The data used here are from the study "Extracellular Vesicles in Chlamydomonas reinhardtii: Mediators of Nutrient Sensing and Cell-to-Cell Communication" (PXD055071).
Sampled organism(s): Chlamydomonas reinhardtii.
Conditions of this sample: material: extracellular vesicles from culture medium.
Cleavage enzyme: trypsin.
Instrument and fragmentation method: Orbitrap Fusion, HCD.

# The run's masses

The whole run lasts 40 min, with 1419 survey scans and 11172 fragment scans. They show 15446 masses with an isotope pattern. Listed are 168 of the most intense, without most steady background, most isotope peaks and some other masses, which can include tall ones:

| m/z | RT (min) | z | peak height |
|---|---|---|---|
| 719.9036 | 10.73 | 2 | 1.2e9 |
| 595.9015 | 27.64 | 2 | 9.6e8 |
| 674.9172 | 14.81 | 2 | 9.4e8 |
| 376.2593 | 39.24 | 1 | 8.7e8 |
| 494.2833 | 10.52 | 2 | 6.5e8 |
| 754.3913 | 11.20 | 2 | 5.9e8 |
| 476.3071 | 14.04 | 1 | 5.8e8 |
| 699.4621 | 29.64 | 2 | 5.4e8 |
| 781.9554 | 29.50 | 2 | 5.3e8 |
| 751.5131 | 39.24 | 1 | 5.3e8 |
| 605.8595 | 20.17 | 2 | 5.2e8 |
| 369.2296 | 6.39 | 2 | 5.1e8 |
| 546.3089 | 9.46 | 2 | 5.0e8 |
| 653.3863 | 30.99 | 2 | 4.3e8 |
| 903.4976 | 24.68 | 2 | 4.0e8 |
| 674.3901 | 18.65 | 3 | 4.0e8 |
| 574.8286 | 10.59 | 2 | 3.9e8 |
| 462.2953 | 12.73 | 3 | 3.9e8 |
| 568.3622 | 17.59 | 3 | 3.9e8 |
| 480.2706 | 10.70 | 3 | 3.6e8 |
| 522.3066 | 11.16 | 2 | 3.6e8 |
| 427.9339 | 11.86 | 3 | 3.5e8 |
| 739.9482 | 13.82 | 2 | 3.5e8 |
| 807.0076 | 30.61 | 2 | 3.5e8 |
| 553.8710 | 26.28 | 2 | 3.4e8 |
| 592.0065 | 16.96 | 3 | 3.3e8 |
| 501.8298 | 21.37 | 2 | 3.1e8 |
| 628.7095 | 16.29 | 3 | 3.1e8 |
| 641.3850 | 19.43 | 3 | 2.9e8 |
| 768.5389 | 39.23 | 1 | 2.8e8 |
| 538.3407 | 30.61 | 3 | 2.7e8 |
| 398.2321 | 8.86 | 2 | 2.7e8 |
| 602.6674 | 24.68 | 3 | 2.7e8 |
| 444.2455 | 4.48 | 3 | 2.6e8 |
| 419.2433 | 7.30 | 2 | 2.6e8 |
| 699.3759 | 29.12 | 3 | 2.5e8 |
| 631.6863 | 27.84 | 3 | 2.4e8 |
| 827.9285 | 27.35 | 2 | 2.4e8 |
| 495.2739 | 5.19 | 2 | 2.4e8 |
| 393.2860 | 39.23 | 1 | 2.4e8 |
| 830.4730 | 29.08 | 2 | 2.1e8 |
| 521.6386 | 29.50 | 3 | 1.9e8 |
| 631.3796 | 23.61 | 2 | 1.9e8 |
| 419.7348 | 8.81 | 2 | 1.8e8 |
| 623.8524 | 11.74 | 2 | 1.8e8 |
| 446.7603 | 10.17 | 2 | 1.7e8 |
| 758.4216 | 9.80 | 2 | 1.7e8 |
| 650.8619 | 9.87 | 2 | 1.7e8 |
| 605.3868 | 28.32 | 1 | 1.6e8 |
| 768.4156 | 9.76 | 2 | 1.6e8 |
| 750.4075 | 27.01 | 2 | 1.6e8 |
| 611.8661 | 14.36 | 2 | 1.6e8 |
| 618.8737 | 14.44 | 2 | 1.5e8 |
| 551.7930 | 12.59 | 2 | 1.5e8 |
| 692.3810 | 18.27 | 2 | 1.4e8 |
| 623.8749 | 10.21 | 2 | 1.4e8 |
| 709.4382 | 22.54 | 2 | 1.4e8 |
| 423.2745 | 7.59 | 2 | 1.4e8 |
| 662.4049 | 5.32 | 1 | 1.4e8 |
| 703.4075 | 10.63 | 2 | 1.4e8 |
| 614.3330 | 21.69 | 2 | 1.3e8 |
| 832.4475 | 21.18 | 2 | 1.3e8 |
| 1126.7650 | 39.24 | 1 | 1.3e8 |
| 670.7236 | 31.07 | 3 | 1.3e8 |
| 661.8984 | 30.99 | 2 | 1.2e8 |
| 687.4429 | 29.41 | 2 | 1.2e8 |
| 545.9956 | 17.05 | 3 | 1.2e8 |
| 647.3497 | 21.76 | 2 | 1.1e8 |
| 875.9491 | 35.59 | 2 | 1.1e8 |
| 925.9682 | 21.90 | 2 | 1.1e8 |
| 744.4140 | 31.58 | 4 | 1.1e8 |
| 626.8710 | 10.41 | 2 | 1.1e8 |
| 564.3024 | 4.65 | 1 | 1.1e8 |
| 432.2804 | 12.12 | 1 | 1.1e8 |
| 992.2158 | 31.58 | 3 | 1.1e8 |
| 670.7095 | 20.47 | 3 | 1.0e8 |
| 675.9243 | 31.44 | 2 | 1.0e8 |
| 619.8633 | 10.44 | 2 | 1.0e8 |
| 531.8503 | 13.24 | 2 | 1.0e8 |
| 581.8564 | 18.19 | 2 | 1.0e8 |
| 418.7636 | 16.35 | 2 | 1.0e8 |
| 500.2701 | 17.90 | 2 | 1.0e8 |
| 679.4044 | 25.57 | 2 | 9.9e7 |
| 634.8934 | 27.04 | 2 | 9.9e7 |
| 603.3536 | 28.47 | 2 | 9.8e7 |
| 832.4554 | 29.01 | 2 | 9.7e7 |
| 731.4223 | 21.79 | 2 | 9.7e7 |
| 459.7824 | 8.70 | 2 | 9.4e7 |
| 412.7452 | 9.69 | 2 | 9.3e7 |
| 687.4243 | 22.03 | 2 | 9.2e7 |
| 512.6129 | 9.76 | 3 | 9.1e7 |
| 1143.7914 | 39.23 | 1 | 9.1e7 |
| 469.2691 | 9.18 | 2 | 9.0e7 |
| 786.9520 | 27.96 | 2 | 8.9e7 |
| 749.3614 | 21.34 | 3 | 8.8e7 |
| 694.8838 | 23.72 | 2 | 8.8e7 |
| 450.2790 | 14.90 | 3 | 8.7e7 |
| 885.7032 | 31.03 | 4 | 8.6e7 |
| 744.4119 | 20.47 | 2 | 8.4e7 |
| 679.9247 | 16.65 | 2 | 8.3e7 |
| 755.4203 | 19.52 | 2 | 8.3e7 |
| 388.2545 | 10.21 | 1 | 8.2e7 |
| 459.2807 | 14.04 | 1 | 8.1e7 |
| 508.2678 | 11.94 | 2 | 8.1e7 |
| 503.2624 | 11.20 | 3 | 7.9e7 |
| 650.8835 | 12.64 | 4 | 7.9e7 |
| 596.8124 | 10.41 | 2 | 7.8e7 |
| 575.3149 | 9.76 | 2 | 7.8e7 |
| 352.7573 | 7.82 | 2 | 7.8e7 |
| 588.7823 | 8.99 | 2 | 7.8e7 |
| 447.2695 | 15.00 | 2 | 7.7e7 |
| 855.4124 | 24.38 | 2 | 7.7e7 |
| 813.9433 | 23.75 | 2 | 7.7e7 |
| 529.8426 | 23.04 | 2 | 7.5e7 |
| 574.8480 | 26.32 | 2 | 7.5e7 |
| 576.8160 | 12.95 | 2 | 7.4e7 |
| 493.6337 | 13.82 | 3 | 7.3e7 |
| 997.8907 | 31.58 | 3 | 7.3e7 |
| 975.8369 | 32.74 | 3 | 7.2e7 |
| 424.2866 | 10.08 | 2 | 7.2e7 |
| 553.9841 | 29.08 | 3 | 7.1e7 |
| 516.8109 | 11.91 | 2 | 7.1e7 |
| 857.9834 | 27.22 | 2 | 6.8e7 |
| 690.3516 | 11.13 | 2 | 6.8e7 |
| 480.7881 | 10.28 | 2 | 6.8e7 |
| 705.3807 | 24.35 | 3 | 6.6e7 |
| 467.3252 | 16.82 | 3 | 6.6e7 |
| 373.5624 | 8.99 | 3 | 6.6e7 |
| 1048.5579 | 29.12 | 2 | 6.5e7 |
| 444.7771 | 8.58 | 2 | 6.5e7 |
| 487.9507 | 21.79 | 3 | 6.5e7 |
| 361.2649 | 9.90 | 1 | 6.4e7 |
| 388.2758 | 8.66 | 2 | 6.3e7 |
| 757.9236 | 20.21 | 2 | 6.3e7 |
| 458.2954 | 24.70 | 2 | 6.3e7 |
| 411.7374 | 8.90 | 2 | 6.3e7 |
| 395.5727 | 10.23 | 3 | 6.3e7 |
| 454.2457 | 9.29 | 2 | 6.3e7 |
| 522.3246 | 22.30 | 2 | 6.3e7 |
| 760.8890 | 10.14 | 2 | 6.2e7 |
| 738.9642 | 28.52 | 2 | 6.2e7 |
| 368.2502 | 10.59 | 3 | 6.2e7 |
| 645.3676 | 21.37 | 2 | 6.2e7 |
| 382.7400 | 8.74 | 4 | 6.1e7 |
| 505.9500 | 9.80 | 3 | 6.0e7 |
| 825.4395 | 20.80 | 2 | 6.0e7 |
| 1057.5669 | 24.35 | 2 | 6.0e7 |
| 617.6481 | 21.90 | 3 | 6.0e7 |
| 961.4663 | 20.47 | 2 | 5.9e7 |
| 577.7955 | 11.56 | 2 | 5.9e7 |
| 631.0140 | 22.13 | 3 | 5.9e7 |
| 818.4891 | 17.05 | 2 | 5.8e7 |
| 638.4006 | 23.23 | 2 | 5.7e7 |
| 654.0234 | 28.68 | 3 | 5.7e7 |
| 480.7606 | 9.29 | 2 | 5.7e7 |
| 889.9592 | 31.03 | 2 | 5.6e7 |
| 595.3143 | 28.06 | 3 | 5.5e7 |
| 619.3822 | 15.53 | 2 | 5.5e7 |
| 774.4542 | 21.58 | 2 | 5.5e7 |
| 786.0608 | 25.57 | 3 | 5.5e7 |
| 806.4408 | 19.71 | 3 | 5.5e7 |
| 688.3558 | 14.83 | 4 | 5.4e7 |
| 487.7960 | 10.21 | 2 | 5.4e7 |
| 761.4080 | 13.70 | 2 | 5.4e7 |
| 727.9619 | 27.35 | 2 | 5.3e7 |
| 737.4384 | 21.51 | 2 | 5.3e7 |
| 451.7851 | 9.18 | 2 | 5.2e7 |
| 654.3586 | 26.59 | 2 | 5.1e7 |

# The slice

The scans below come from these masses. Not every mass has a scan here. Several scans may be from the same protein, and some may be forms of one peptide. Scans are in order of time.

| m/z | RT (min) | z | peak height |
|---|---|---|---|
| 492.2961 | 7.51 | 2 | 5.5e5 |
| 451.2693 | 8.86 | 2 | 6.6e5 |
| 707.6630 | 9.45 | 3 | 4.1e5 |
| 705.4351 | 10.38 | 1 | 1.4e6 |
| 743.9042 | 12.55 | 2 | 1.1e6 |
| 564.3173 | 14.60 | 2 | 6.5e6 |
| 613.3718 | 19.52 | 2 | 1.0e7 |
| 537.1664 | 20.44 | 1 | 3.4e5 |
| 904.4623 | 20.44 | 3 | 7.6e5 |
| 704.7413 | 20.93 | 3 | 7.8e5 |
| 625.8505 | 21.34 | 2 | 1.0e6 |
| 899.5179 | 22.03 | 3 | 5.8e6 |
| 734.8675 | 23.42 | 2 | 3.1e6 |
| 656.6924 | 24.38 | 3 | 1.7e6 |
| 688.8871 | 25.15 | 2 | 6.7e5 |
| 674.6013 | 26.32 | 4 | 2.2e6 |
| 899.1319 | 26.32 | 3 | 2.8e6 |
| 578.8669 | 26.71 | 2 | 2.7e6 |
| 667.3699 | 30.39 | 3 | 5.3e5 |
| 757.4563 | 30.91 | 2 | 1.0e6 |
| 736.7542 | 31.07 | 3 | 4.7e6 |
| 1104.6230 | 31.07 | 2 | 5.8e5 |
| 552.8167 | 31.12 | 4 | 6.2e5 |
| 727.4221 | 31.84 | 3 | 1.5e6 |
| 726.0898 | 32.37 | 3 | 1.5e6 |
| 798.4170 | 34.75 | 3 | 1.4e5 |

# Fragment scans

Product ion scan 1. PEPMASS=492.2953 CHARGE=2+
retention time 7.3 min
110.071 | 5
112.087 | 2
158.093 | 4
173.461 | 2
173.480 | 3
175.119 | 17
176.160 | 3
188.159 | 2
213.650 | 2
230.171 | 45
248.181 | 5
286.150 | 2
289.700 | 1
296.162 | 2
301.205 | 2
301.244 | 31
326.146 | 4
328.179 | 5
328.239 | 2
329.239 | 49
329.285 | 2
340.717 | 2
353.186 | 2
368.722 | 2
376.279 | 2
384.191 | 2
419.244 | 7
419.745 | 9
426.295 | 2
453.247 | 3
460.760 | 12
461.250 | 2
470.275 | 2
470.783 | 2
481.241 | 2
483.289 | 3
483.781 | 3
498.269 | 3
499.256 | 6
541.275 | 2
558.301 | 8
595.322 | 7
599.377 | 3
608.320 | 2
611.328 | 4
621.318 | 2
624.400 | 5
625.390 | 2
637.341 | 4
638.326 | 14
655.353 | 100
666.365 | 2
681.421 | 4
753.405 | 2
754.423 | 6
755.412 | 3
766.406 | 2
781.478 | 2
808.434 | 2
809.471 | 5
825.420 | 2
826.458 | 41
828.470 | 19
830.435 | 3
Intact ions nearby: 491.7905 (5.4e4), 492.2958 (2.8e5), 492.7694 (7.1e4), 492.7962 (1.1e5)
Identified fragments: y1 175.119, y4 461.250, y5 558.301, y6 655.353, y6²⁺ 328.179, b1 329.239, b2 426.295, b4 624.400, b5 681.421, b6 809.471, y1-NH3 158.093, y2-NH3 286.150, y5-NH3 541.275, y6-H2O 637.341, y6-NH3 638.326, a1 301.244, a6 781.478, parent-H2O²⁺ 483.289, parent-NH3²⁺ 483.781, int(PPT) 296.162, int(PTGQ) 384.191, int(PPTGQ) 481.241, imm. R-NH3 112.087, tag ion 230.171
Best candidate: [TMT6plex]-VPPTGQR, probability 0.98
Source protein: ATP-dependent Clp protease proteolytic subunit (CHLRE_07g331500v5, A8IH07)

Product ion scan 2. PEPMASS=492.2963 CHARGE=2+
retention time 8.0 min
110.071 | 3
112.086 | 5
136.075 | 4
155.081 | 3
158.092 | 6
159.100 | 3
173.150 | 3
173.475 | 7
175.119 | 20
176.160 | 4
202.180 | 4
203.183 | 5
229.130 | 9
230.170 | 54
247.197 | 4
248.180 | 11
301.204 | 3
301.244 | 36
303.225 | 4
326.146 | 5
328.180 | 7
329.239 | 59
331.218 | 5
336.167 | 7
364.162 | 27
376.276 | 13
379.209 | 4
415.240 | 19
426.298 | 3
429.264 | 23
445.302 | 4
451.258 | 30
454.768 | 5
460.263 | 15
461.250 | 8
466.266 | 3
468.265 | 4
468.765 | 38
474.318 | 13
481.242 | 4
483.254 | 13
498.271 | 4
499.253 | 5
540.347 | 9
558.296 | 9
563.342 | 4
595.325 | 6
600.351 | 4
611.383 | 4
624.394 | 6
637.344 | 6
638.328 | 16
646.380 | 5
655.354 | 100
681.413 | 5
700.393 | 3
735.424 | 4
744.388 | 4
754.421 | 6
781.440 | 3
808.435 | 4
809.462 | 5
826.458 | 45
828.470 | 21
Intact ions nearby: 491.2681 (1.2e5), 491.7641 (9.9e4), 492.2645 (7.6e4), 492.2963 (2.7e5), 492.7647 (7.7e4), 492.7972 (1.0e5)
Same precursor as scan 1. Shared peaks include that scan's b2, b4, b5, y1, y4, y5, y6 and y6²⁺.
Identified fragments: y1 175.119, y4 461.250, y5 558.296, y6 655.354, y6²⁺ 328.180, b1 329.239, b2 426.298, b4 624.394, b5 681.413, y1-NH3 158.092, y6-H2O 637.344, y6-NH3 638.328, a1 301.244, int(PPTGQ) 481.242, imm. R-NH3 112.086, tag ion 230.170
Best candidate: [TMT6plex]-VPPTGQR, probability 0.99
Source protein: ATP-dependent Clp protease proteolytic subunit (CHLRE_07g331500v5, A8IH07)

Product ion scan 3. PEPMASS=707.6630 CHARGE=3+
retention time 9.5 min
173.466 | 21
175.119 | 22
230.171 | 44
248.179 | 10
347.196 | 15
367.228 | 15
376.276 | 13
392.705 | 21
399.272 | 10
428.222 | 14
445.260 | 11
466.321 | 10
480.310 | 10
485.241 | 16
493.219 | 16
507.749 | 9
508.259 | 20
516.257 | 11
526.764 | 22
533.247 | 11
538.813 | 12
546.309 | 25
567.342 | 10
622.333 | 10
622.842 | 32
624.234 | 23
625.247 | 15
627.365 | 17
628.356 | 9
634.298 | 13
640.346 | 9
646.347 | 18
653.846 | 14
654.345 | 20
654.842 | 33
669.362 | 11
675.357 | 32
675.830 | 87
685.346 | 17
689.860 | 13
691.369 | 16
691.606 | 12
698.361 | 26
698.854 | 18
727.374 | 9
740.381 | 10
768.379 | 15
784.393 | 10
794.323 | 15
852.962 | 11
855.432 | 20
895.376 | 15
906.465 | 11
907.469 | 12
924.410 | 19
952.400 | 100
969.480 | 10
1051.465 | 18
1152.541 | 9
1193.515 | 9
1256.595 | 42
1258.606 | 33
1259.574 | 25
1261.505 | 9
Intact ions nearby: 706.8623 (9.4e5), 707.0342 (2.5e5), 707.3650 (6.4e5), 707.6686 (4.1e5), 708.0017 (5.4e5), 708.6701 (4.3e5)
Identified fragments: y1 175.119, y4 533.247, y5 634.298, y6 794.323, y7 895.376, y8 952.400, y9 1051.465, b1 367.228, b2 480.310, b3 567.342, b4 727.374, b5 784.393, b5²⁺ 392.705, b6 855.432, b6²⁺ 428.222, b7 969.480, b7²⁺ 485.241, b8-H2O²⁺ 526.764, tag ion 230.171
Best candidate: [TMT6plex]-HLSC[Carbamidomethyl]GANTVGTC[Carbamidomethyl]TTC[Carbamidomethyl]PR, probability 0.90
Source protein: Uncharacterized protein (CHLRE_10g433800v5, A0A2K3DA14)

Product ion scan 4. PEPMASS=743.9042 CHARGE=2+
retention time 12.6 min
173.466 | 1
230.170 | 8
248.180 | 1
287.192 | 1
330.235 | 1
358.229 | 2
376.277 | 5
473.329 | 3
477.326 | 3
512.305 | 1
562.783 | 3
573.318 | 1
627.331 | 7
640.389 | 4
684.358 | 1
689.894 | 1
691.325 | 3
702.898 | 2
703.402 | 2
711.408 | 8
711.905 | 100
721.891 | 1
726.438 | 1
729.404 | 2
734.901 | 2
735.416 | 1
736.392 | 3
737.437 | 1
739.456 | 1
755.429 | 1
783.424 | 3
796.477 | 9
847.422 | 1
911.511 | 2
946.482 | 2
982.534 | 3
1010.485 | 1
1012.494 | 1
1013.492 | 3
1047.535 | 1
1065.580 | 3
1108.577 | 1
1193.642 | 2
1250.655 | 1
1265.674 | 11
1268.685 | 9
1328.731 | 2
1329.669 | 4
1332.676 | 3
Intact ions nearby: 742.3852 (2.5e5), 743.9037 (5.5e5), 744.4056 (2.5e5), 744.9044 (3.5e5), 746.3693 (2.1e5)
Identified fragments: y1 376.277, y2 477.326, y3 640.389, y4 739.456, y5 796.477, y6 911.511, y7 982.534, b1 287.192, b2 358.229, b5 691.325, b7 847.422, b8 1010.485, y8-CH4SO 1065.580, b4-CH4SO 512.305, b5-CH4SO 627.331, b6-CH4SO 684.358, b7-CH4SO 783.424, b8-CH4SO 946.482, b9-CH4SO 1047.535, a2 330.235, parent-CH4SO²⁺ 711.905, parent-H2O²⁺ 734.901, tag ion 230.170
Best candidate: [TMT6plex]-GAM[Oxidation]ADGVYTK[TMT6plex], probability 0.99
Source protein: Uncharacterized protein (CHLRE_10g433800v5, A0A2K3DA14)

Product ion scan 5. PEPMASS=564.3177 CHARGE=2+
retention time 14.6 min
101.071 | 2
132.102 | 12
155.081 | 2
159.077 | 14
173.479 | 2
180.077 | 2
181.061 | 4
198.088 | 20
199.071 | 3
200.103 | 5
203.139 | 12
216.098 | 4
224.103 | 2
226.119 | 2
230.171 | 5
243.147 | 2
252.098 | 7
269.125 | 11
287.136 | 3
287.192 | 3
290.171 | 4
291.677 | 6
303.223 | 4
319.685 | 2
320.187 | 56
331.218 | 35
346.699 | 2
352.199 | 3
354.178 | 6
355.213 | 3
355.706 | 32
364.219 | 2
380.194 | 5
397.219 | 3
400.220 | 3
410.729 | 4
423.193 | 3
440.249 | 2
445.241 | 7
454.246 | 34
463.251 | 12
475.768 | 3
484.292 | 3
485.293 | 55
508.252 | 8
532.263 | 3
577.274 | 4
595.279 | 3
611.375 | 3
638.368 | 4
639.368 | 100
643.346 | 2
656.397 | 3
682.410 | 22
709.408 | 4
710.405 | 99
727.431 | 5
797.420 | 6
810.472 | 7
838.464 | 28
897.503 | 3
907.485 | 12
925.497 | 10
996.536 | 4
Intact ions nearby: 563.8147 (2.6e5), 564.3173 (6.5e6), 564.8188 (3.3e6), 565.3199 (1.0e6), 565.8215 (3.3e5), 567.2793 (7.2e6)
Identified fragments: y1 132.102, y2 203.139, y3 290.171, y7 643.346, y9 797.420, b1 331.218, b3 485.293, b5 639.368, b6 710.405, b7 838.464, b8 925.497, b9 996.536, y4-H2O 400.220, b8-H2O 907.485, a1 303.223, a5 611.375, a6 682.410, a7 810.472, a8 897.503, int(PG) 155.081, int(SA) 159.077, int(QS-H2O) 198.088, int(AQ) 200.103, int(QS) 216.098, int(PGA) 226.119, int(AQS-H2O) 269.125, int(AQS) 287.136, int(PGAQ) 354.178, int(PGPGA) 380.194, int(PGPGAQ) 508.252, imm. Q 101.071, tag ion 230.171
Best candidate: [TMT6plex]-TPGPGAQSAL, probability 0.99
Source protein: Small ribosomal subunit protein uS11 (RPS14, P46295)

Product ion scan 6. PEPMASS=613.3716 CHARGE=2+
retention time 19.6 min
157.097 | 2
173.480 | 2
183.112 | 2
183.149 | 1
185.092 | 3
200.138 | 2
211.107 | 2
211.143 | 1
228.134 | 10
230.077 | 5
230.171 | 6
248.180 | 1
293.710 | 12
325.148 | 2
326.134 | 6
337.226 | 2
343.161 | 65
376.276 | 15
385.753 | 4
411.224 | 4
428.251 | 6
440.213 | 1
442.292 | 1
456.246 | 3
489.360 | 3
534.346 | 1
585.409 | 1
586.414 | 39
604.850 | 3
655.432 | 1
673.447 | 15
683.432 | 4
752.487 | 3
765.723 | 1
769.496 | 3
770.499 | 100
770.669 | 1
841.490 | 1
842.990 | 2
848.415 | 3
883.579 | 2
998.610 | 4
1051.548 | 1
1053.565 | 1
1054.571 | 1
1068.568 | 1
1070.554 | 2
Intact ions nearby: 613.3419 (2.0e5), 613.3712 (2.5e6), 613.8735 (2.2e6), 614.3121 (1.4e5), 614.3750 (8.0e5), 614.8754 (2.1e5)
Identified fragments: y1 376.276, y2 489.360, y3 586.414, y4 673.447, y4²⁺ 337.226, y5 770.499, y5²⁺ 385.753, y6 883.579, y6²⁺ 442.292, y7 998.610, b2 228.134, b3 343.161, b4 456.246, y4-H2O 655.432, y5-H2O 752.487, b2-NH3 211.107, b3-H2O 325.148, b3-NH3 326.134, a2 200.138, a4 428.251, int(PS-CO) 157.097, int(LP-CO) 183.149, int(PS) 185.092, int(LP) 211.143, int(ND) 230.077, int(NDLP) 440.213, tag ion 230.171
Best candidate: LNDLPSPIK[TMT6plex], probability 0.99
Source protein: Hydroxyproline-rich cell wall protein (CHLRE_16g693500v5, A0A2K3CSG2)

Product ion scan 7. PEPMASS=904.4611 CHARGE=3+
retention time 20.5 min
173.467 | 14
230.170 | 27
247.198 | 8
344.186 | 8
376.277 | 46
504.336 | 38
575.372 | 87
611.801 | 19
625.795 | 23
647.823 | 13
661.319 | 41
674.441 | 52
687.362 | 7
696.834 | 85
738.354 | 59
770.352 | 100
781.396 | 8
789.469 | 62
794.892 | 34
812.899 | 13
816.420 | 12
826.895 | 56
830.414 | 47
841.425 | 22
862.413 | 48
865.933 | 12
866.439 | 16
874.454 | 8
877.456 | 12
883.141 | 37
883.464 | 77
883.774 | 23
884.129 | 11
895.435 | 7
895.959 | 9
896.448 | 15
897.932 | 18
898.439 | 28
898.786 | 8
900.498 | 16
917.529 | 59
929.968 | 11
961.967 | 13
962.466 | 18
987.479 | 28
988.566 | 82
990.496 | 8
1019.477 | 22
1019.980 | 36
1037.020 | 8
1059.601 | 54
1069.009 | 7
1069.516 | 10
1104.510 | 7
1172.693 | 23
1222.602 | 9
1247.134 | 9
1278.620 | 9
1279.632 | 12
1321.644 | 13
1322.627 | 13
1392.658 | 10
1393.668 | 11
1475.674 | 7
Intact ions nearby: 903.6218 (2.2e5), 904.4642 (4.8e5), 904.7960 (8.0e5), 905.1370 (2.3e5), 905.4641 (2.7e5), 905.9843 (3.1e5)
Identified fragments: y1 376.277, y2 504.336, y3 575.372, y4 674.441, y5 789.469, y6 917.529, y7 988.566, y8 1059.601, y9 1172.693, b4 687.362, b4²⁺ 344.186, b9²⁺ 625.795, b10²⁺ 661.319, b11 1392.658, b11²⁺ 696.834, b12²⁺ 770.352, b13²⁺ 826.895, b14²⁺ 862.413, b15²⁺ 897.932, b16²⁺ 961.967, b17²⁺ 1019.477, b18²⁺ 1069.009, y6-NH3 900.498, b8-H2O 1069.516, parent-NH3³⁺ 898.786, tag ion 230.170, b15²⁺ 13C 898.439, b16²⁺ 13C 962.466, b17²⁺ 13C 1019.980, b11 13C 1393.668
Best candidate: [TMT6plex]-ADRDESSPYAAM[Oxidation]LAAQDVAQK[TMT6plex], probability 0.99
Source protein: Small ribosomal subunit protein uS11 (RPS14, P46295)

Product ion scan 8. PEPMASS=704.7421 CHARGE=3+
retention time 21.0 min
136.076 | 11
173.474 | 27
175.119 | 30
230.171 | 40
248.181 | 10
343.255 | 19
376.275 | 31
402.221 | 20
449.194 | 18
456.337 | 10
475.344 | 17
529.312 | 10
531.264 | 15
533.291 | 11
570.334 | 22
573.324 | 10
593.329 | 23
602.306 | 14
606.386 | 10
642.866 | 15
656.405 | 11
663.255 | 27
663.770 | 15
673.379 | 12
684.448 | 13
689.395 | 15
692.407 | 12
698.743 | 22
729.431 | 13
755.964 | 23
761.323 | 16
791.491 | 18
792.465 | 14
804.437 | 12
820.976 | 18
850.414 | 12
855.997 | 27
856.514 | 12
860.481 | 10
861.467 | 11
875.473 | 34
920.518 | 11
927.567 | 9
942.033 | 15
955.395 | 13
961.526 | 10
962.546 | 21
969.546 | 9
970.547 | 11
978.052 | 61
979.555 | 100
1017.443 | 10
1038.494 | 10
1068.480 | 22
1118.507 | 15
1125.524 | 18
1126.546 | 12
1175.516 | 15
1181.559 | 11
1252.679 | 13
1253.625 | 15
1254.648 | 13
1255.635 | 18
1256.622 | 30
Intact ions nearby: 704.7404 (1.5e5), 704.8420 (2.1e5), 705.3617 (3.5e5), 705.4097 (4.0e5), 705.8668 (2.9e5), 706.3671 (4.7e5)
Identified fragments: y1 175.119, y5 529.312, y7 729.431, y9 927.567, y12²⁺ 755.964, y13²⁺ 791.491, y14²⁺ 855.997, b2 402.221, b3 531.264, b4 602.306, b7²⁺ 593.329, b8²⁺ 642.866, b9²⁺ 692.407, b11²⁺ 792.465, b12²⁺ 820.976, b15²⁺ 969.546, b13-H2O²⁺ 860.481, parent-H2O³⁺ 698.743, tag ion 230.171
Best candidate: [TMT6plex]-GDEAPK[TMT6plex]EVVSLGPTVR, probability 0.99
Source protein: Small ribosomal subunit protein uS11 (RPS14, P46295)

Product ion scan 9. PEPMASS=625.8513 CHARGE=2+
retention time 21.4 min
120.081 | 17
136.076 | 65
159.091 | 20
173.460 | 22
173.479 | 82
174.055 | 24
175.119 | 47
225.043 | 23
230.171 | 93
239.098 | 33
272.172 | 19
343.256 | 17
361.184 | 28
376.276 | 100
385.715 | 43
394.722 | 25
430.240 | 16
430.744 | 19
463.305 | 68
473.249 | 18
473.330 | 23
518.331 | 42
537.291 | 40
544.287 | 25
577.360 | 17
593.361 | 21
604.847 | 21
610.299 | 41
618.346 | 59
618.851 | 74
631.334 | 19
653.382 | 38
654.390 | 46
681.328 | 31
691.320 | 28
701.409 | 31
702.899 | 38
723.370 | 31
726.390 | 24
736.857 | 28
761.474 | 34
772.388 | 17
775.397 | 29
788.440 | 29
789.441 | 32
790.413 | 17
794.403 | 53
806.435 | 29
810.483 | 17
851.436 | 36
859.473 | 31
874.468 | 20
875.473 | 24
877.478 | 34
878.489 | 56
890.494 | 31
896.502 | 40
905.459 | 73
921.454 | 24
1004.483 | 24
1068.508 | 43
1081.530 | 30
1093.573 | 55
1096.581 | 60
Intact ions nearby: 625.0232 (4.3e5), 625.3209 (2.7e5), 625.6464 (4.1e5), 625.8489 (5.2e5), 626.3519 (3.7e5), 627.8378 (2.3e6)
Identified fragments: y1 175.119, y3 361.184, y7 775.397, y8 874.468, b3 577.360, b5 761.474, imm. F 120.081, tag ion 230.171
Best candidate: [TMT6plex]-FVTLAEGER, probability 0.90
Source protein: Cilia- and flagella-associated protein 206 (CHLRE_04g230340v5, A0A2K3DUY6)

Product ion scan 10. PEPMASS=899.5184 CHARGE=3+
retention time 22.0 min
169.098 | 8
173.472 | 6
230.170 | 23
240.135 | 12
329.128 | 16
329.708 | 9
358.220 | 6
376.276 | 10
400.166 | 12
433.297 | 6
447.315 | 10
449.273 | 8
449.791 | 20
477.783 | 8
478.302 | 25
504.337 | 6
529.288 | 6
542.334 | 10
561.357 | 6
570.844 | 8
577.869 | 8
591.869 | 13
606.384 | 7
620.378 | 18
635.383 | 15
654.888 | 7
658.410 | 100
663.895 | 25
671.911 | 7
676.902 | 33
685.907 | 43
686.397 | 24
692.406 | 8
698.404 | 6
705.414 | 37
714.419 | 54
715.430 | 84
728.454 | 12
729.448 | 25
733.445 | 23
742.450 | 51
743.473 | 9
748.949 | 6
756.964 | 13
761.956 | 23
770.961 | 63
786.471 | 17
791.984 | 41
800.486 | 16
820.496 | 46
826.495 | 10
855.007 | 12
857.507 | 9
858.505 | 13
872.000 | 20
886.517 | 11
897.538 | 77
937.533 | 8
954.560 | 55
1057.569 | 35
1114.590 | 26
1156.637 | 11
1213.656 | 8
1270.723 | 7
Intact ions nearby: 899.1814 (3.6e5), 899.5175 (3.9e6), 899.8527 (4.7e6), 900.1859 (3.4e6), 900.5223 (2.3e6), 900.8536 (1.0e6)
Identified fragments: y1 376.276, y2 447.315, y3 561.357, y4 658.410, y4²⁺ 329.708, y5 729.448, y6 800.486, y7 897.538, y7²⁺ 449.273, y8 1057.569, y8²⁺ 529.288, y9 1156.637, b4²⁺ 478.302, b5²⁺ 542.334, b6²⁺ 570.844, b7²⁺ 620.378, b8²⁺ 663.895, b9²⁺ 714.419, b10²⁺ 770.961, b11²⁺ 820.496, b8-H2O²⁺ 654.888, b9-H2O²⁺ 705.414, b10-H2O²⁺ 761.956, int(PA) 169.098, int(PAA) 240.135, int(C[Carbamidomethyl]PA) 329.128, int(C[Carbamidomethyl]PAA) 400.166, tag ion 230.170
Best candidate: [TMT6plex]-VK[TMT6plex]PD[Carbamidomethyl]QGVSTLVC[Carbamidomethyl]PAAPNAK[TMT6plex], probability 0.70
Source protein: Hydroxyproline-rich cell wall protein (CHLRE_16g693500v5, A0A2K3CSG2), if the peptide is right

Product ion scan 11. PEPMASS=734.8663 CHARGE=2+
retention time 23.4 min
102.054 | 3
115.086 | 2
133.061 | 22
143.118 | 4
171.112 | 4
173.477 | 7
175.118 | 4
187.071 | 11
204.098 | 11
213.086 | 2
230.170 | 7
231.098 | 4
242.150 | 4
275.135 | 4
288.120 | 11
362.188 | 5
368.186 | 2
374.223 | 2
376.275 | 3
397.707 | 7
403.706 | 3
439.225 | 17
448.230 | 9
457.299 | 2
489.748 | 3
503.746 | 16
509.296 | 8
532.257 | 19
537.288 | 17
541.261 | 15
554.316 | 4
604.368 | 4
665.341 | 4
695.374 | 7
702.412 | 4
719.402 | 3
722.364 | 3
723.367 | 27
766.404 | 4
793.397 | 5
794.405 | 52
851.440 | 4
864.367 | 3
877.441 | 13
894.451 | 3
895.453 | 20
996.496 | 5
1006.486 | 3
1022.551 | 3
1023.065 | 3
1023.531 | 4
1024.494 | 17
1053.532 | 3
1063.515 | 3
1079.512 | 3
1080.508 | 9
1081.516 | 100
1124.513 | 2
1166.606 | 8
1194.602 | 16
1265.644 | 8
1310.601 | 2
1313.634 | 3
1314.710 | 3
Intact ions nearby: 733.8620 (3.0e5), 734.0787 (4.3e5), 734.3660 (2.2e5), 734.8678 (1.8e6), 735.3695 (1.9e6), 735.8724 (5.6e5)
Identified fragments: y1 133.061, y2 204.098, y3 275.135, b2 374.223, b3 537.288, b4 723.367, b5 794.405, b6 895.453, b7 1024.494, b8 1081.516, b9 1194.602, b10 1265.644, y2-NH3 187.071, b6-H2O 877.441, b7-H2O 1006.486, b8-H2O 1063.515, a3 509.296, a4 695.374, a5 766.404, a7 996.496, a9 1166.606, int(GL-CO) 143.118, int(GL) 171.112, int(TE-H2O) 213.086, int(TE) 231.098, int(GLA) 242.150, int(TEG) 288.120, imm. E 102.054, tag ion 230.170
Best candidate: [TMT6plex]-GSYWATEGLAAN, probability 0.99
Source protein: Hydroxyproline-rich cell wall protein (CHLRE_16g693500v5, A0A2K3CSG2)

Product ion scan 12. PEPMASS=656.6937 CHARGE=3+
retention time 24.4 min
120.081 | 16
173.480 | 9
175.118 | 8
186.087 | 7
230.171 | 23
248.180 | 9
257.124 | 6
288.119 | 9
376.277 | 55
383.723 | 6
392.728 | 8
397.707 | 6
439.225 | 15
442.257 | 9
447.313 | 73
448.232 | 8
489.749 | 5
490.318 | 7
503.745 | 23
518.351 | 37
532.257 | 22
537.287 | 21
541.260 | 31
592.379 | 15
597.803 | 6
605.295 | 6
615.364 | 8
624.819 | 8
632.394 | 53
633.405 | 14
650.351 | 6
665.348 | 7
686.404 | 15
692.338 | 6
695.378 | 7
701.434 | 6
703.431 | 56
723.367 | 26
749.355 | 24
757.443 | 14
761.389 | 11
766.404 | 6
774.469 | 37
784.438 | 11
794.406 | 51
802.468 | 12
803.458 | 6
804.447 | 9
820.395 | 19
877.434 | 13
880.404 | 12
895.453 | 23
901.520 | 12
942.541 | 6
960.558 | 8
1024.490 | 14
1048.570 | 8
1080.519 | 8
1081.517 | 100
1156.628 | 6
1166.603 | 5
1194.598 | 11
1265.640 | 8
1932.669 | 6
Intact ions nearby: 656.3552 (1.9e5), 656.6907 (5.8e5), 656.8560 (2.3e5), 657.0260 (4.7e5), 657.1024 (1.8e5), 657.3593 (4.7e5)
Compared with scan 11, this peptide measures about 499.34 Da heavier. Shared peaks include scan 11's b3, b4, b5, b6, b7, b8, b9 and b10. Shifted by that mass: scan 11's y1 to 632.394 (y4 here), y2 to 703.431 (y5 here), y3 to 774.469 (y6 here).
Identified fragments: y1 376.277, y2 447.313, y3 518.351, y4 632.394, y5 703.431, y6 774.469, b3 537.287, b4 723.367, b5 794.406, b6 895.453, b7 1024.490, b8 1081.517, b9 1194.598, b10 1265.640, y4-NH3 615.364, y5-NH3 686.404, y6-NH3 757.443, b6-H2O 877.434, a9 1166.603, int(AN) 186.087, int(AAN) 257.124, int(TEG) 288.119, tag ion 230.171
Best candidate: [TMT6plex]-GSYWATEGLAANAAK[TMT6plex], probability 0.99
Source protein: Hydroxyproline-rich cell wall protein (CHLRE_16g693500v5, A0A2K3CSG2)

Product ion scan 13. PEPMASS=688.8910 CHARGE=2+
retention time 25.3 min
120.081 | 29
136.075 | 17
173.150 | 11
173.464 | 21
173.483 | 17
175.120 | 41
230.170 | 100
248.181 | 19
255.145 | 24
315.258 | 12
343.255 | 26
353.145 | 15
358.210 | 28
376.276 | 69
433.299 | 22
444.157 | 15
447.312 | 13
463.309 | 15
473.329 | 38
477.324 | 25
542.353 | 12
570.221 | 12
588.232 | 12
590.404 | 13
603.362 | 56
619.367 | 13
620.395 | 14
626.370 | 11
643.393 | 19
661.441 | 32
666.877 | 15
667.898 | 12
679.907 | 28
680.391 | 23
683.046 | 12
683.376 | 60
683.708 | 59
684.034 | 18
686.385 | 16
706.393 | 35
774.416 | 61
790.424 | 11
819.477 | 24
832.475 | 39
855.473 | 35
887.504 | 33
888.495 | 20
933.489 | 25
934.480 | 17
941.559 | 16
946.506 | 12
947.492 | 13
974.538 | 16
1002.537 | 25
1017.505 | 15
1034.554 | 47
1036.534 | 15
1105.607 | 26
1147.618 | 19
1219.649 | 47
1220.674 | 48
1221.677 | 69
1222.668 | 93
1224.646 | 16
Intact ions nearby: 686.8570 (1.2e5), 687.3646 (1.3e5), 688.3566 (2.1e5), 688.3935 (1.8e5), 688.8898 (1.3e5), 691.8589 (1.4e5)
Identified fragments: y1 175.120, y5 603.362, y9 933.489, b1 343.255, b6 774.416, b7 887.504, b8 1034.554, b9 1105.607, y2-NH3 255.145, y10-NH3 1017.505, a1 315.258, a3 473.329, imm. F 120.081, tag ion 230.170
Best candidate: [TMT6plex]-LTGSADLFAPR, probability 0.99
Source protein: Glycosyl hydrolase family 13 catalytic domain-containing protein (CHLRE_17g698850v5, A0A2K3CNS4)

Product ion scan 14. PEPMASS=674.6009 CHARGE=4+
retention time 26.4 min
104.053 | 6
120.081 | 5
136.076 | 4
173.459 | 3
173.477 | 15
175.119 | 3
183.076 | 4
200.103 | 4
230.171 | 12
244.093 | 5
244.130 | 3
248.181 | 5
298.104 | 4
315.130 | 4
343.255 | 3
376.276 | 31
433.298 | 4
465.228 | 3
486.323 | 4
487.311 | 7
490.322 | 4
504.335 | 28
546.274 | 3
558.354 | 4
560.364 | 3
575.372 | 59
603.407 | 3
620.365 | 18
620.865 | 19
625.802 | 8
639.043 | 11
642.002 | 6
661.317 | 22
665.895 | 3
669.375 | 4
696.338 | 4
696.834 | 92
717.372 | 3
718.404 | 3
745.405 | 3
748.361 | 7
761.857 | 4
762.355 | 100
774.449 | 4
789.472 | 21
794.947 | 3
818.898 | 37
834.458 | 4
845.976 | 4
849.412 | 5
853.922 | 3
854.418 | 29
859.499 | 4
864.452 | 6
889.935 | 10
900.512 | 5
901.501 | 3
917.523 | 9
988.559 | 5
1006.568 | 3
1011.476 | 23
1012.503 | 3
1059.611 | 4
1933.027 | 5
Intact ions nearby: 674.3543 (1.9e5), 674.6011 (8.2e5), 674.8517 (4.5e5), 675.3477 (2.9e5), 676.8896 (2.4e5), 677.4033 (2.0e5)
Relative to scan 7, this peptide measures about 15.99 Da lighter. Shared peaks include that scan's b11²⁺, y1, y2, y3, y5, y6, y7 and y8. Shifted by that mass, divided by the ion's charge: scan 7's b12²⁺ to 762.355, b13²⁺ to 818.898, b14²⁺ to 854.418, b15²⁺ to 889.935, b17²⁺ to 1011.476.
Identified fragments: y1 376.276, y2 504.335, y3 575.372, y5 789.472, y6 917.523, y7 988.559, y8 1059.611, b9²⁺ 625.802, b10²⁺ 661.317, b11²⁺ 696.834, b12²⁺ 762.355, b13²⁺ 818.898, b14²⁺ 854.418, b15²⁺ 889.935, b17²⁺ 1011.476, y2-H2O 486.323, y2-NH3 487.311, int(AQ) 200.103, int(QD) 244.093, int(AQD) 315.130, imm. M 104.053, imm. Y 136.076, tag ion 230.171
Best candidate: [TMT6plex]-ADRDESSPYAAMLAAQDVAQK[TMT6plex], probability 0.99
Source protein: Small ribosomal subunit protein uS11 (RPS14, P46295)

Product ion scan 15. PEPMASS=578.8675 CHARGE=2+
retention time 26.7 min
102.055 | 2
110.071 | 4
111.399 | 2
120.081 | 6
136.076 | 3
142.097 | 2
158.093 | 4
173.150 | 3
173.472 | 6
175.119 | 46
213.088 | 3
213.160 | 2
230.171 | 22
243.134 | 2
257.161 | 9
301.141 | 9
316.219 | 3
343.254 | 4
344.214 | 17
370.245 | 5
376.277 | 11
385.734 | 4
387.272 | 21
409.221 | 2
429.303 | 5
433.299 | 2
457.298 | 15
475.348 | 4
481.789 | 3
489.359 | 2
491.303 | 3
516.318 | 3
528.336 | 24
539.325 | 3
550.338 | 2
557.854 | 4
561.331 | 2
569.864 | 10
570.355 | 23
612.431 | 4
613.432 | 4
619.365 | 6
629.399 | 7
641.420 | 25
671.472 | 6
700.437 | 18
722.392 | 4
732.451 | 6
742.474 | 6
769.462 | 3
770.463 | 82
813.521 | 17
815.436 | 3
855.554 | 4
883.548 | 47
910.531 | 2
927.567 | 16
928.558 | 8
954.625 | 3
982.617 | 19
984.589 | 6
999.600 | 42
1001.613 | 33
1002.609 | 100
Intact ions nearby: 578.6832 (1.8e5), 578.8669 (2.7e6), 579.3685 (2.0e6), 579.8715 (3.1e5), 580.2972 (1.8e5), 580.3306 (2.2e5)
Identified fragments: y1 175.119, y3 387.272, y4 516.318, y5 629.399, y6 700.437, y7 813.521, b1 344.214, b2 457.298, b3 528.336, b4 641.420, b5 770.463, b6 883.548, b7 982.617, y1-NH3 158.093, y2-NH3 257.161, y3-NH3 370.245, a1 316.219, a2 429.303, a6 855.554, a7 954.625, parent-H2O²⁺ 569.864, parent-NH3²⁺ 570.355, int(LV) 213.160, int(LE) 243.134, imm. E 102.055, tag ion 230.171
Best candidate: [TMT6plex]-NLALELVR, probability 0.99
Source protein: Fructose-1,6-bisphosphatase class II (A0A499Q5H8)

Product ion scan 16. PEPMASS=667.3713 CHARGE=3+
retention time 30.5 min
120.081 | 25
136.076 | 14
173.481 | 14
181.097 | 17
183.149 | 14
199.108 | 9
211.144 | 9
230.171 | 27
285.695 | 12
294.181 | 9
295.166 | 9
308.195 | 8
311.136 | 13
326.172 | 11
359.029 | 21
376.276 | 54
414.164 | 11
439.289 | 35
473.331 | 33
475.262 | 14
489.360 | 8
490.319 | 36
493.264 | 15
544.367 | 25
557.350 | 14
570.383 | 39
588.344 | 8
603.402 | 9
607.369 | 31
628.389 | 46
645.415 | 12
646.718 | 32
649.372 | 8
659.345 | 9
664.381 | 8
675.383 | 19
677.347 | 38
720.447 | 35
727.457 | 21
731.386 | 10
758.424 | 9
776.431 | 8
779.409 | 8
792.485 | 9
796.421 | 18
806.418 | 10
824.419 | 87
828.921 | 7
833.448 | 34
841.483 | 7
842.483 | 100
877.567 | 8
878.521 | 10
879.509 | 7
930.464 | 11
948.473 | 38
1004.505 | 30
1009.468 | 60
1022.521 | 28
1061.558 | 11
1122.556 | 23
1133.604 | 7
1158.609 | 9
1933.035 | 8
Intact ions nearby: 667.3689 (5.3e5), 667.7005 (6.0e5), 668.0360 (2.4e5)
Identified fragments: y5 475.262, y6 588.344, y7 675.383, y8 776.431, y9 833.448, y10 948.473, y11 1061.558, y12 1158.609, b3 557.350, b4 628.389, b5 727.457, b6 842.483, y8-H2O 758.424, y10-H2O 930.464, int(DPL) 326.172, tag ion 230.171
Best candidate: [TMT6plex]-VDIAVDPLDGTSLTAAGR, probability 0.90
Source protein: Fructose-1,6-bisphosphatase class II (A0A499Q5H8)

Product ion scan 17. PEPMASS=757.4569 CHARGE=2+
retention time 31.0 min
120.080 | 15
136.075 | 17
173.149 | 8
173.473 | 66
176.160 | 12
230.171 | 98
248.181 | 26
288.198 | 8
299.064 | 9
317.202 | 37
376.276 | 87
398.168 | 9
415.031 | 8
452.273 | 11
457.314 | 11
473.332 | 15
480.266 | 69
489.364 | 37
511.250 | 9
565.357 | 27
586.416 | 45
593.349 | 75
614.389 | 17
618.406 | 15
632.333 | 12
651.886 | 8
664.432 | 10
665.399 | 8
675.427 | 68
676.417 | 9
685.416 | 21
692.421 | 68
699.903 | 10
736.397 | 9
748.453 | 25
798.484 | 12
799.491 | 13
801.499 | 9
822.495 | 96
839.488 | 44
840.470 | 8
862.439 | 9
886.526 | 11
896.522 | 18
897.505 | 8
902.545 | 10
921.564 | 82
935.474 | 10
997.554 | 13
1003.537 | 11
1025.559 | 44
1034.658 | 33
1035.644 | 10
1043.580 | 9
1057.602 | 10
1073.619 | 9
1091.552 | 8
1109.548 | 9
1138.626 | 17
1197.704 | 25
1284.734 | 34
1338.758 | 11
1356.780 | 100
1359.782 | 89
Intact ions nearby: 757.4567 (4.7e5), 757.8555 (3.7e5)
Identified fragments: y1 376.276, y2 489.364, y3 618.406, y4 675.427, y5 822.495, y6 921.564, y7 1034.658, y8 1197.704, b1 317.202, b2 480.266, b3 593.349, b4 692.421, b5 839.488, b6 896.522, b7 1025.559, b8 1138.626, a2 452.273, a3 565.357, a7 997.554, parent-H2O²⁺ 748.453, imm. F 120.080, imm. Y 136.075, tag ion 230.171
Best candidate: [TMT6plex]-SYIVFGELK[TMT6plex], probability 0.99
Source protein: Fatty acid photodecarboxylase, chloroplastic (FAP, A8JHB7)

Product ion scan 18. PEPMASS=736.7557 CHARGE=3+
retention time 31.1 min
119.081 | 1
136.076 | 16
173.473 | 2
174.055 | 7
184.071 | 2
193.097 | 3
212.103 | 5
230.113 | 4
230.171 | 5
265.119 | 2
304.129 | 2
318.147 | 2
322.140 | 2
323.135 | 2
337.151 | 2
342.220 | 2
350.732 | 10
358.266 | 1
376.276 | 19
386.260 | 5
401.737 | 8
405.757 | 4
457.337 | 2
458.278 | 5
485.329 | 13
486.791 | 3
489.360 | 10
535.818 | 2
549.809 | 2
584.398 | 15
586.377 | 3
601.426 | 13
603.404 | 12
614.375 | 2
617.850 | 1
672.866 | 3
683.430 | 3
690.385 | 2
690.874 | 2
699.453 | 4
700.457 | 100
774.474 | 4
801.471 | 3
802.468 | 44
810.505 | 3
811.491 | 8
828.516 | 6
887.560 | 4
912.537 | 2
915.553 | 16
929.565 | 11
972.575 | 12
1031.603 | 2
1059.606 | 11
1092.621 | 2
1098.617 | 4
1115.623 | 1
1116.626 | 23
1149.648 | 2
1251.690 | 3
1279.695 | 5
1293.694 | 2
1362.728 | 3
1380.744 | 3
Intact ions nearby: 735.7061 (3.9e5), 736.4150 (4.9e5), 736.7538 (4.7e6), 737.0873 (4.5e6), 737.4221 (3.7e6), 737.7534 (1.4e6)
Identified fragments: y1 376.276, y2 489.360, y3 603.404, y4 700.457, y4²⁺ 350.732, y5 828.516, y6 929.565, y7 1092.621, y8 1149.648, y10 1293.694, b2 386.260, b3 485.329, b4 584.398, b5 802.468, b6 915.553, b7 972.575, b8 1059.606, b9 1116.626, b10 1279.695, b11 1380.744, y3-NH3 586.377, y4-NH3 683.430, y4-NH3²⁺ 342.220, y5-NH3 811.491, y6-NH3 912.537, b9-H2O 1098.617, b11-H2O 1362.728, a2 358.266, a3 457.337, a5 774.474, a6 887.560, a10 1251.690, int(PN) 212.103, int(TQ) 230.113, int(YT) 265.119, int(GYT-H2O) 304.129, int(VW[Dioxidation]) 318.147, int(GYT) 322.140, imm. Y 136.076, tag ion 230.171
Best candidate: [TMT6plex]-GVVVW[Dioxidation]IGSGYTQPNLK[TMT6plex], probability 0.90
Source protein: Hydroxyproline-rich cell wall protein (CHLRE_16g693500v5, A0A2K3CSG2)

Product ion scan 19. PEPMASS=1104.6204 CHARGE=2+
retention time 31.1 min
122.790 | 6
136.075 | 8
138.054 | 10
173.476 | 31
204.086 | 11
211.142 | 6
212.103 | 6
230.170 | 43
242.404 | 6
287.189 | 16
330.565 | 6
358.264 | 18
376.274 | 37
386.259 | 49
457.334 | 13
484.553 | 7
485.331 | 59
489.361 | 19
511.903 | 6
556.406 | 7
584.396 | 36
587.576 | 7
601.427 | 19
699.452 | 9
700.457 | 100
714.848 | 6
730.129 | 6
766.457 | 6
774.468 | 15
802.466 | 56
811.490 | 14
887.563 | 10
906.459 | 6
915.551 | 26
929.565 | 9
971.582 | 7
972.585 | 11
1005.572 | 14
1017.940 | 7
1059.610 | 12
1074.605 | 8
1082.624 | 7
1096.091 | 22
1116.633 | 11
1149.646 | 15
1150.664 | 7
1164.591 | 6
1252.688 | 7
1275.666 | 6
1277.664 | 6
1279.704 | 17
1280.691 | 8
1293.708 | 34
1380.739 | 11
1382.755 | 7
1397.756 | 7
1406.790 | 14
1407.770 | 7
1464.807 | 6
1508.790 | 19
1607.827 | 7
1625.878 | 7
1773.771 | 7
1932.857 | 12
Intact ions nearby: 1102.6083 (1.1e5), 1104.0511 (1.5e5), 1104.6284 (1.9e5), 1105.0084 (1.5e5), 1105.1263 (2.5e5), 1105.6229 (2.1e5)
Same neutral mass as scan 18, in a different charge state and at about the same time. Recurring here: scan 18's b10, b11, y1, y2, y4, y6, y8 and y10.
Identified fragments: y1 376.274, y2 489.361, y4 700.457, y6 929.565, y8 1149.646, y10 1293.708, y11 1406.790, b1 287.189, b2 386.259, b3 485.331, b4 584.396, b5 802.466, b6 915.551, b7 972.585, b8 1059.610, b9 1116.633, b10 1279.704, b11 1380.739, b12 1508.790, y5-NH3 811.490, y7-H2O 1074.605, y10-H2O 1275.666, y12-NH3 1607.827, a2 358.264, a3 457.334, a4 556.406, a5 774.468, a6 887.563, parent-NH3²⁺ 1096.091, int(PN) 212.103, imm. Y 136.075, tag ion 230.170
Best candidate: [TMT6plex]-GVVVW[Dioxidation]IGSGYTQPNLK[TMT6plex], probability 0.90
Source protein: Hydroxyproline-rich cell wall protein (CHLRE_16g693500v5, A0A2K3CSG2)

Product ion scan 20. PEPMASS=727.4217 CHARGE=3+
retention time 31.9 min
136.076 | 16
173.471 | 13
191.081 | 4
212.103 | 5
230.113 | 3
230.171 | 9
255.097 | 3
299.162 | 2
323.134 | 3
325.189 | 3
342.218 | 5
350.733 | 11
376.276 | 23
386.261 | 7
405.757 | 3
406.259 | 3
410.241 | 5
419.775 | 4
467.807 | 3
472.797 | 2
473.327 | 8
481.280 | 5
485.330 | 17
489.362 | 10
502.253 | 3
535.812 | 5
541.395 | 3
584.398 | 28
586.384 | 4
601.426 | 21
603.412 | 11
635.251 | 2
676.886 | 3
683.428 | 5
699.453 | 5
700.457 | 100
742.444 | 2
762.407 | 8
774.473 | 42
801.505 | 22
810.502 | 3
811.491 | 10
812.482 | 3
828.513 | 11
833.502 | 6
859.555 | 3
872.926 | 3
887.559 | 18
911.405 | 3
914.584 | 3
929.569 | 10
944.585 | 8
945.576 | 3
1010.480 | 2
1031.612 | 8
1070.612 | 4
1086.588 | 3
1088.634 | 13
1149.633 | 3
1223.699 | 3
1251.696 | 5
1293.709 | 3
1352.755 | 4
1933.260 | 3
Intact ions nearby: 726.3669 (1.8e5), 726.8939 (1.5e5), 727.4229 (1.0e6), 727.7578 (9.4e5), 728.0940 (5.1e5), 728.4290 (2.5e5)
Relative to scan 19, the neutral mass is about 27.98 Da lighter. The peaks in common include scan 19's b2, b3, b4, y1, y2, y4, y6 and y10. Shifted by that mass: scan 19's b5 to 774.473, b6 to 887.559, b7 to 944.585, b8 to 1031.612, b9 to 1088.634.
Identified fragments: y1 376.276, y2 489.362, y4 700.457, y4²⁺ 350.733, y5 828.513, y6 929.569, y10 1293.709, b2 386.261, b3 485.330, b4 584.398, b5 774.473, b6 887.559, b7 944.585, b8 1031.612, b9 1088.634, b10 1251.696, b11 1352.755, y3-NH3 586.384, y4-NH3 683.428, y4-NH3²⁺ 342.218, y5-NH3 811.491, b9-H2O 1070.612, a10 1223.699, int(PN) 212.103, int(TQ) 230.113, int(PNL) 325.189, imm. Y 136.076, tag ion 230.171
Best candidate: [TMT6plex]-GVVVW[Trp->Kynurenin]IGSGYTQPNLK[TMT6plex], probability 0.90
Source protein: Hydroxyproline-rich cell wall protein (CHLRE_16g693500v5, A0A2K3CSG2)

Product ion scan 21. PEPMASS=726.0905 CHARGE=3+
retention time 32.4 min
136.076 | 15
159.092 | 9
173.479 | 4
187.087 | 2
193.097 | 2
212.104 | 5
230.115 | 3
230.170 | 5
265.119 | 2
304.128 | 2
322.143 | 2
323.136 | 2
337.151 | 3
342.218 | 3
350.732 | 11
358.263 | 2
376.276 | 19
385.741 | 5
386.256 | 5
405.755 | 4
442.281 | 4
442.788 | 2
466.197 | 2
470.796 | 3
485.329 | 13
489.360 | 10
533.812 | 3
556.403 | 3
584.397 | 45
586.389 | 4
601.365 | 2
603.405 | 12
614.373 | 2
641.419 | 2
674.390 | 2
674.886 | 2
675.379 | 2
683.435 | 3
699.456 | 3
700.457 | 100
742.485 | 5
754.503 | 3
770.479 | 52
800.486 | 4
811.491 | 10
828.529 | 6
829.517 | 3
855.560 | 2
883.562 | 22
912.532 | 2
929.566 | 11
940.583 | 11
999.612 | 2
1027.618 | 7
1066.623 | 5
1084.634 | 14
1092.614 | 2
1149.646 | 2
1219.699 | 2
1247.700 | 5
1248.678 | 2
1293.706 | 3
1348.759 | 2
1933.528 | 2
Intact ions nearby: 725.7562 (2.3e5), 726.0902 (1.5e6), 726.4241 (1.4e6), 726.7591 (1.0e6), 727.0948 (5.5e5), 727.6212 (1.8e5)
Against scan 20, this peptide measures about 3.99 Da lighter. The peaks in common include that scan's b3, b4, y1, y2, y4, y4²⁺, y6 and y10. Shifted by that mass: scan 20's b5 to 770.479, b6 to 883.562, b7 to 940.583, b8 to 1027.618, b9 to 1084.634.
Identified fragments: y1 376.276, y2 489.360, y3 603.405, y4 700.457, y4²⁺ 350.732, y6 929.566, y7 1092.614, y8 1149.646, y10 1293.706, b2 386.256, b3 485.329, b4 584.397, b5 770.479, b6 883.562, b7 940.583, b8 1027.618, b9 1084.634, b10 1247.700, b11 1348.759, y4-NH3 683.435, y4-NH3²⁺ 342.218, y5-NH3 811.491, y6-NH3 912.532, b9-H2O 1066.623, a2 358.263, a4 556.403, a5 742.485, a10 1219.699, int(PN) 212.104, int(TQ) 230.115, int(YT) 265.119, int(GYT-H2O) 304.128, int(GYT) 322.143, imm. Y 136.076, imm. W 159.092, tag ion 230.170
Best candidate: [TMT6plex]-GVVVWIGSGYTQPNLK[TMT6plex], probability 0.99
Source protein: Hydroxyproline-rich cell wall protein (CHLRE_16g693500v5, A0A2K3CSG2)

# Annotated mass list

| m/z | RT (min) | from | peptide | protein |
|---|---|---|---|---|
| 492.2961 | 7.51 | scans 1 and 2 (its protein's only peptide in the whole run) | [TMT6plex]-VPPTGQR | ATP-dependent Clp protease proteolytic subunit (A8IH07) (rests on one peptide) |
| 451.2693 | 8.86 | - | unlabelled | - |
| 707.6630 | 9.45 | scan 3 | [TMT6plex]-HLSC[Carbamidomethyl]GANTVGTC[Carbamidomethyl]TTC[Carbamidomethyl]PR | Uncharacterized protein (A0A2K3DA14) |
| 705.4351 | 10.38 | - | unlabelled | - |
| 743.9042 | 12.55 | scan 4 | [TMT6plex]-GAM[Oxidation]ADGVYTK[TMT6plex] | Uncharacterized protein (A0A2K3DA14) |
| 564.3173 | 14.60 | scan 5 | [TMT6plex]-TPGPGAQSAL | RPS14 |
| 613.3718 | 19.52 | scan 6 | LNDLPSPIK[TMT6plex] | Hydroxyproline-rich cell wall protein (A0A2K3CSG2) |
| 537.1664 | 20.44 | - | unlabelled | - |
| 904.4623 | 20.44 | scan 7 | [TMT6plex]-ADRDESSPYAAM[Oxidation]LAAQDVAQK[TMT6plex] | RPS14 |
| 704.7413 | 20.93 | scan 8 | [TMT6plex]-GDEAPK[TMT6plex]EVVSLGPTVR | RPS14 |
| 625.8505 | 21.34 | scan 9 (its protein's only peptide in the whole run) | [TMT6plex]-FVTLAEGER | Cilia- and flagella-associated protein 206 (A0A2K3DUY6) (rests on one peptide) |
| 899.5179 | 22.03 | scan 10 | [TMT6plex]-VK[TMT6plex]PD[Carbamidomethyl]QGVSTLVC[Carbamidomethyl]PAAPNAK[TMT6plex] (uncertain) | Hydroxyproline-rich cell wall protein (A0A2K3CSG2), if the peptide is right |
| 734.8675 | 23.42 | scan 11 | [TMT6plex]-GSYWATEGLAAN | Hydroxyproline-rich cell wall protein (A0A2K3CSG2) |
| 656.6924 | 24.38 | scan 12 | [TMT6plex]-GSYWATEGLAANAAK[TMT6plex] | Hydroxyproline-rich cell wall protein (A0A2K3CSG2) |
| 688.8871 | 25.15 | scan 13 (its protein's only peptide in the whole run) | [TMT6plex]-LTGSADLFAPR | Glycosyl hydrolase family 13 catalytic domain-containing protein (A0A2K3CNS4) (rests on one peptide) |
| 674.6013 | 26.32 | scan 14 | [TMT6plex]-ADRDESSPYAAMLAAQDVAQK[TMT6plex] | RPS14 |
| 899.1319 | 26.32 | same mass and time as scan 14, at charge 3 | [TMT6plex]-ADRDESSPYAAMLAAQDVAQK[TMT6plex] | RPS14 |
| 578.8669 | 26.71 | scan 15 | [TMT6plex]-NLALELVR | Fructose-1,6-bisphosphatase class II (A0A499Q5H8) |
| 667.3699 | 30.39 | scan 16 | [TMT6plex]-VDIAVDPLDGTSLTAAGR | Fructose-1,6-bisphosphatase class II (A0A499Q5H8) |
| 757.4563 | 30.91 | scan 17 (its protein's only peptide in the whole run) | [TMT6plex]-SYIVFGELK[TMT6plex] | FAP (rests on one peptide) |
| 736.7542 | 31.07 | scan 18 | [TMT6plex]-GVVVW[Dioxidation]IGSGYTQPNLK[TMT6plex] | Hydroxyproline-rich cell wall protein (A0A2K3CSG2) |
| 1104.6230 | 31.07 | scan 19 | [TMT6plex]-GVVVW[Dioxidation]IGSGYTQPNLK[TMT6plex] | Hydroxyproline-rich cell wall protein (A0A2K3CSG2) |
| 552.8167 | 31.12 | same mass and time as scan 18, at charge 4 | [TMT6plex]-GVVVW[Dioxidation]IGSGYTQPNLK[TMT6plex] | Hydroxyproline-rich cell wall protein (A0A2K3CSG2) |
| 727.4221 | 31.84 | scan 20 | [TMT6plex]-GVVVW[Trp->Kynurenin]IGSGYTQPNLK[TMT6plex] | Hydroxyproline-rich cell wall protein (A0A2K3CSG2) |
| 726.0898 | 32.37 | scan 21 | [TMT6plex]-GVVVWIGSGYTQPNLK[TMT6plex] | Hydroxyproline-rich cell wall protein (A0A2K3CSG2) |
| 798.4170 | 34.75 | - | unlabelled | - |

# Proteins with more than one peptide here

- Scans 3 and 4: 2 peptides of Uncharacterized protein (CHLRE_10g433800v5, A0A2K3DA14). These scans cover residues 301-310 and 349-365 of its 519 residues.
- Scans 5, 7, 8 and 14: 3 peptides of Small ribosomal subunit protein uS11 (RPS14, P46295). These scans cover residues 9-24, 66-86 and 109-118 of its 153 residues.
- Scans 6, 11, 12, 18, 19, 20 and 21: 4 peptides of Hydroxyproline-rich cell wall protein (CHLRE_16g693500v5, A0A2K3CSG2). These scans cover residues 79-93, 154-162 and 206-221 of its 421 residues. Scan 10 may belong here too.
- Scans 15 and 16: 2 peptides of Fructose-1,6-bisphosphatase class II (A0A499Q5H8). These scans cover residues 80-87 and 157-174 of its 444 residues.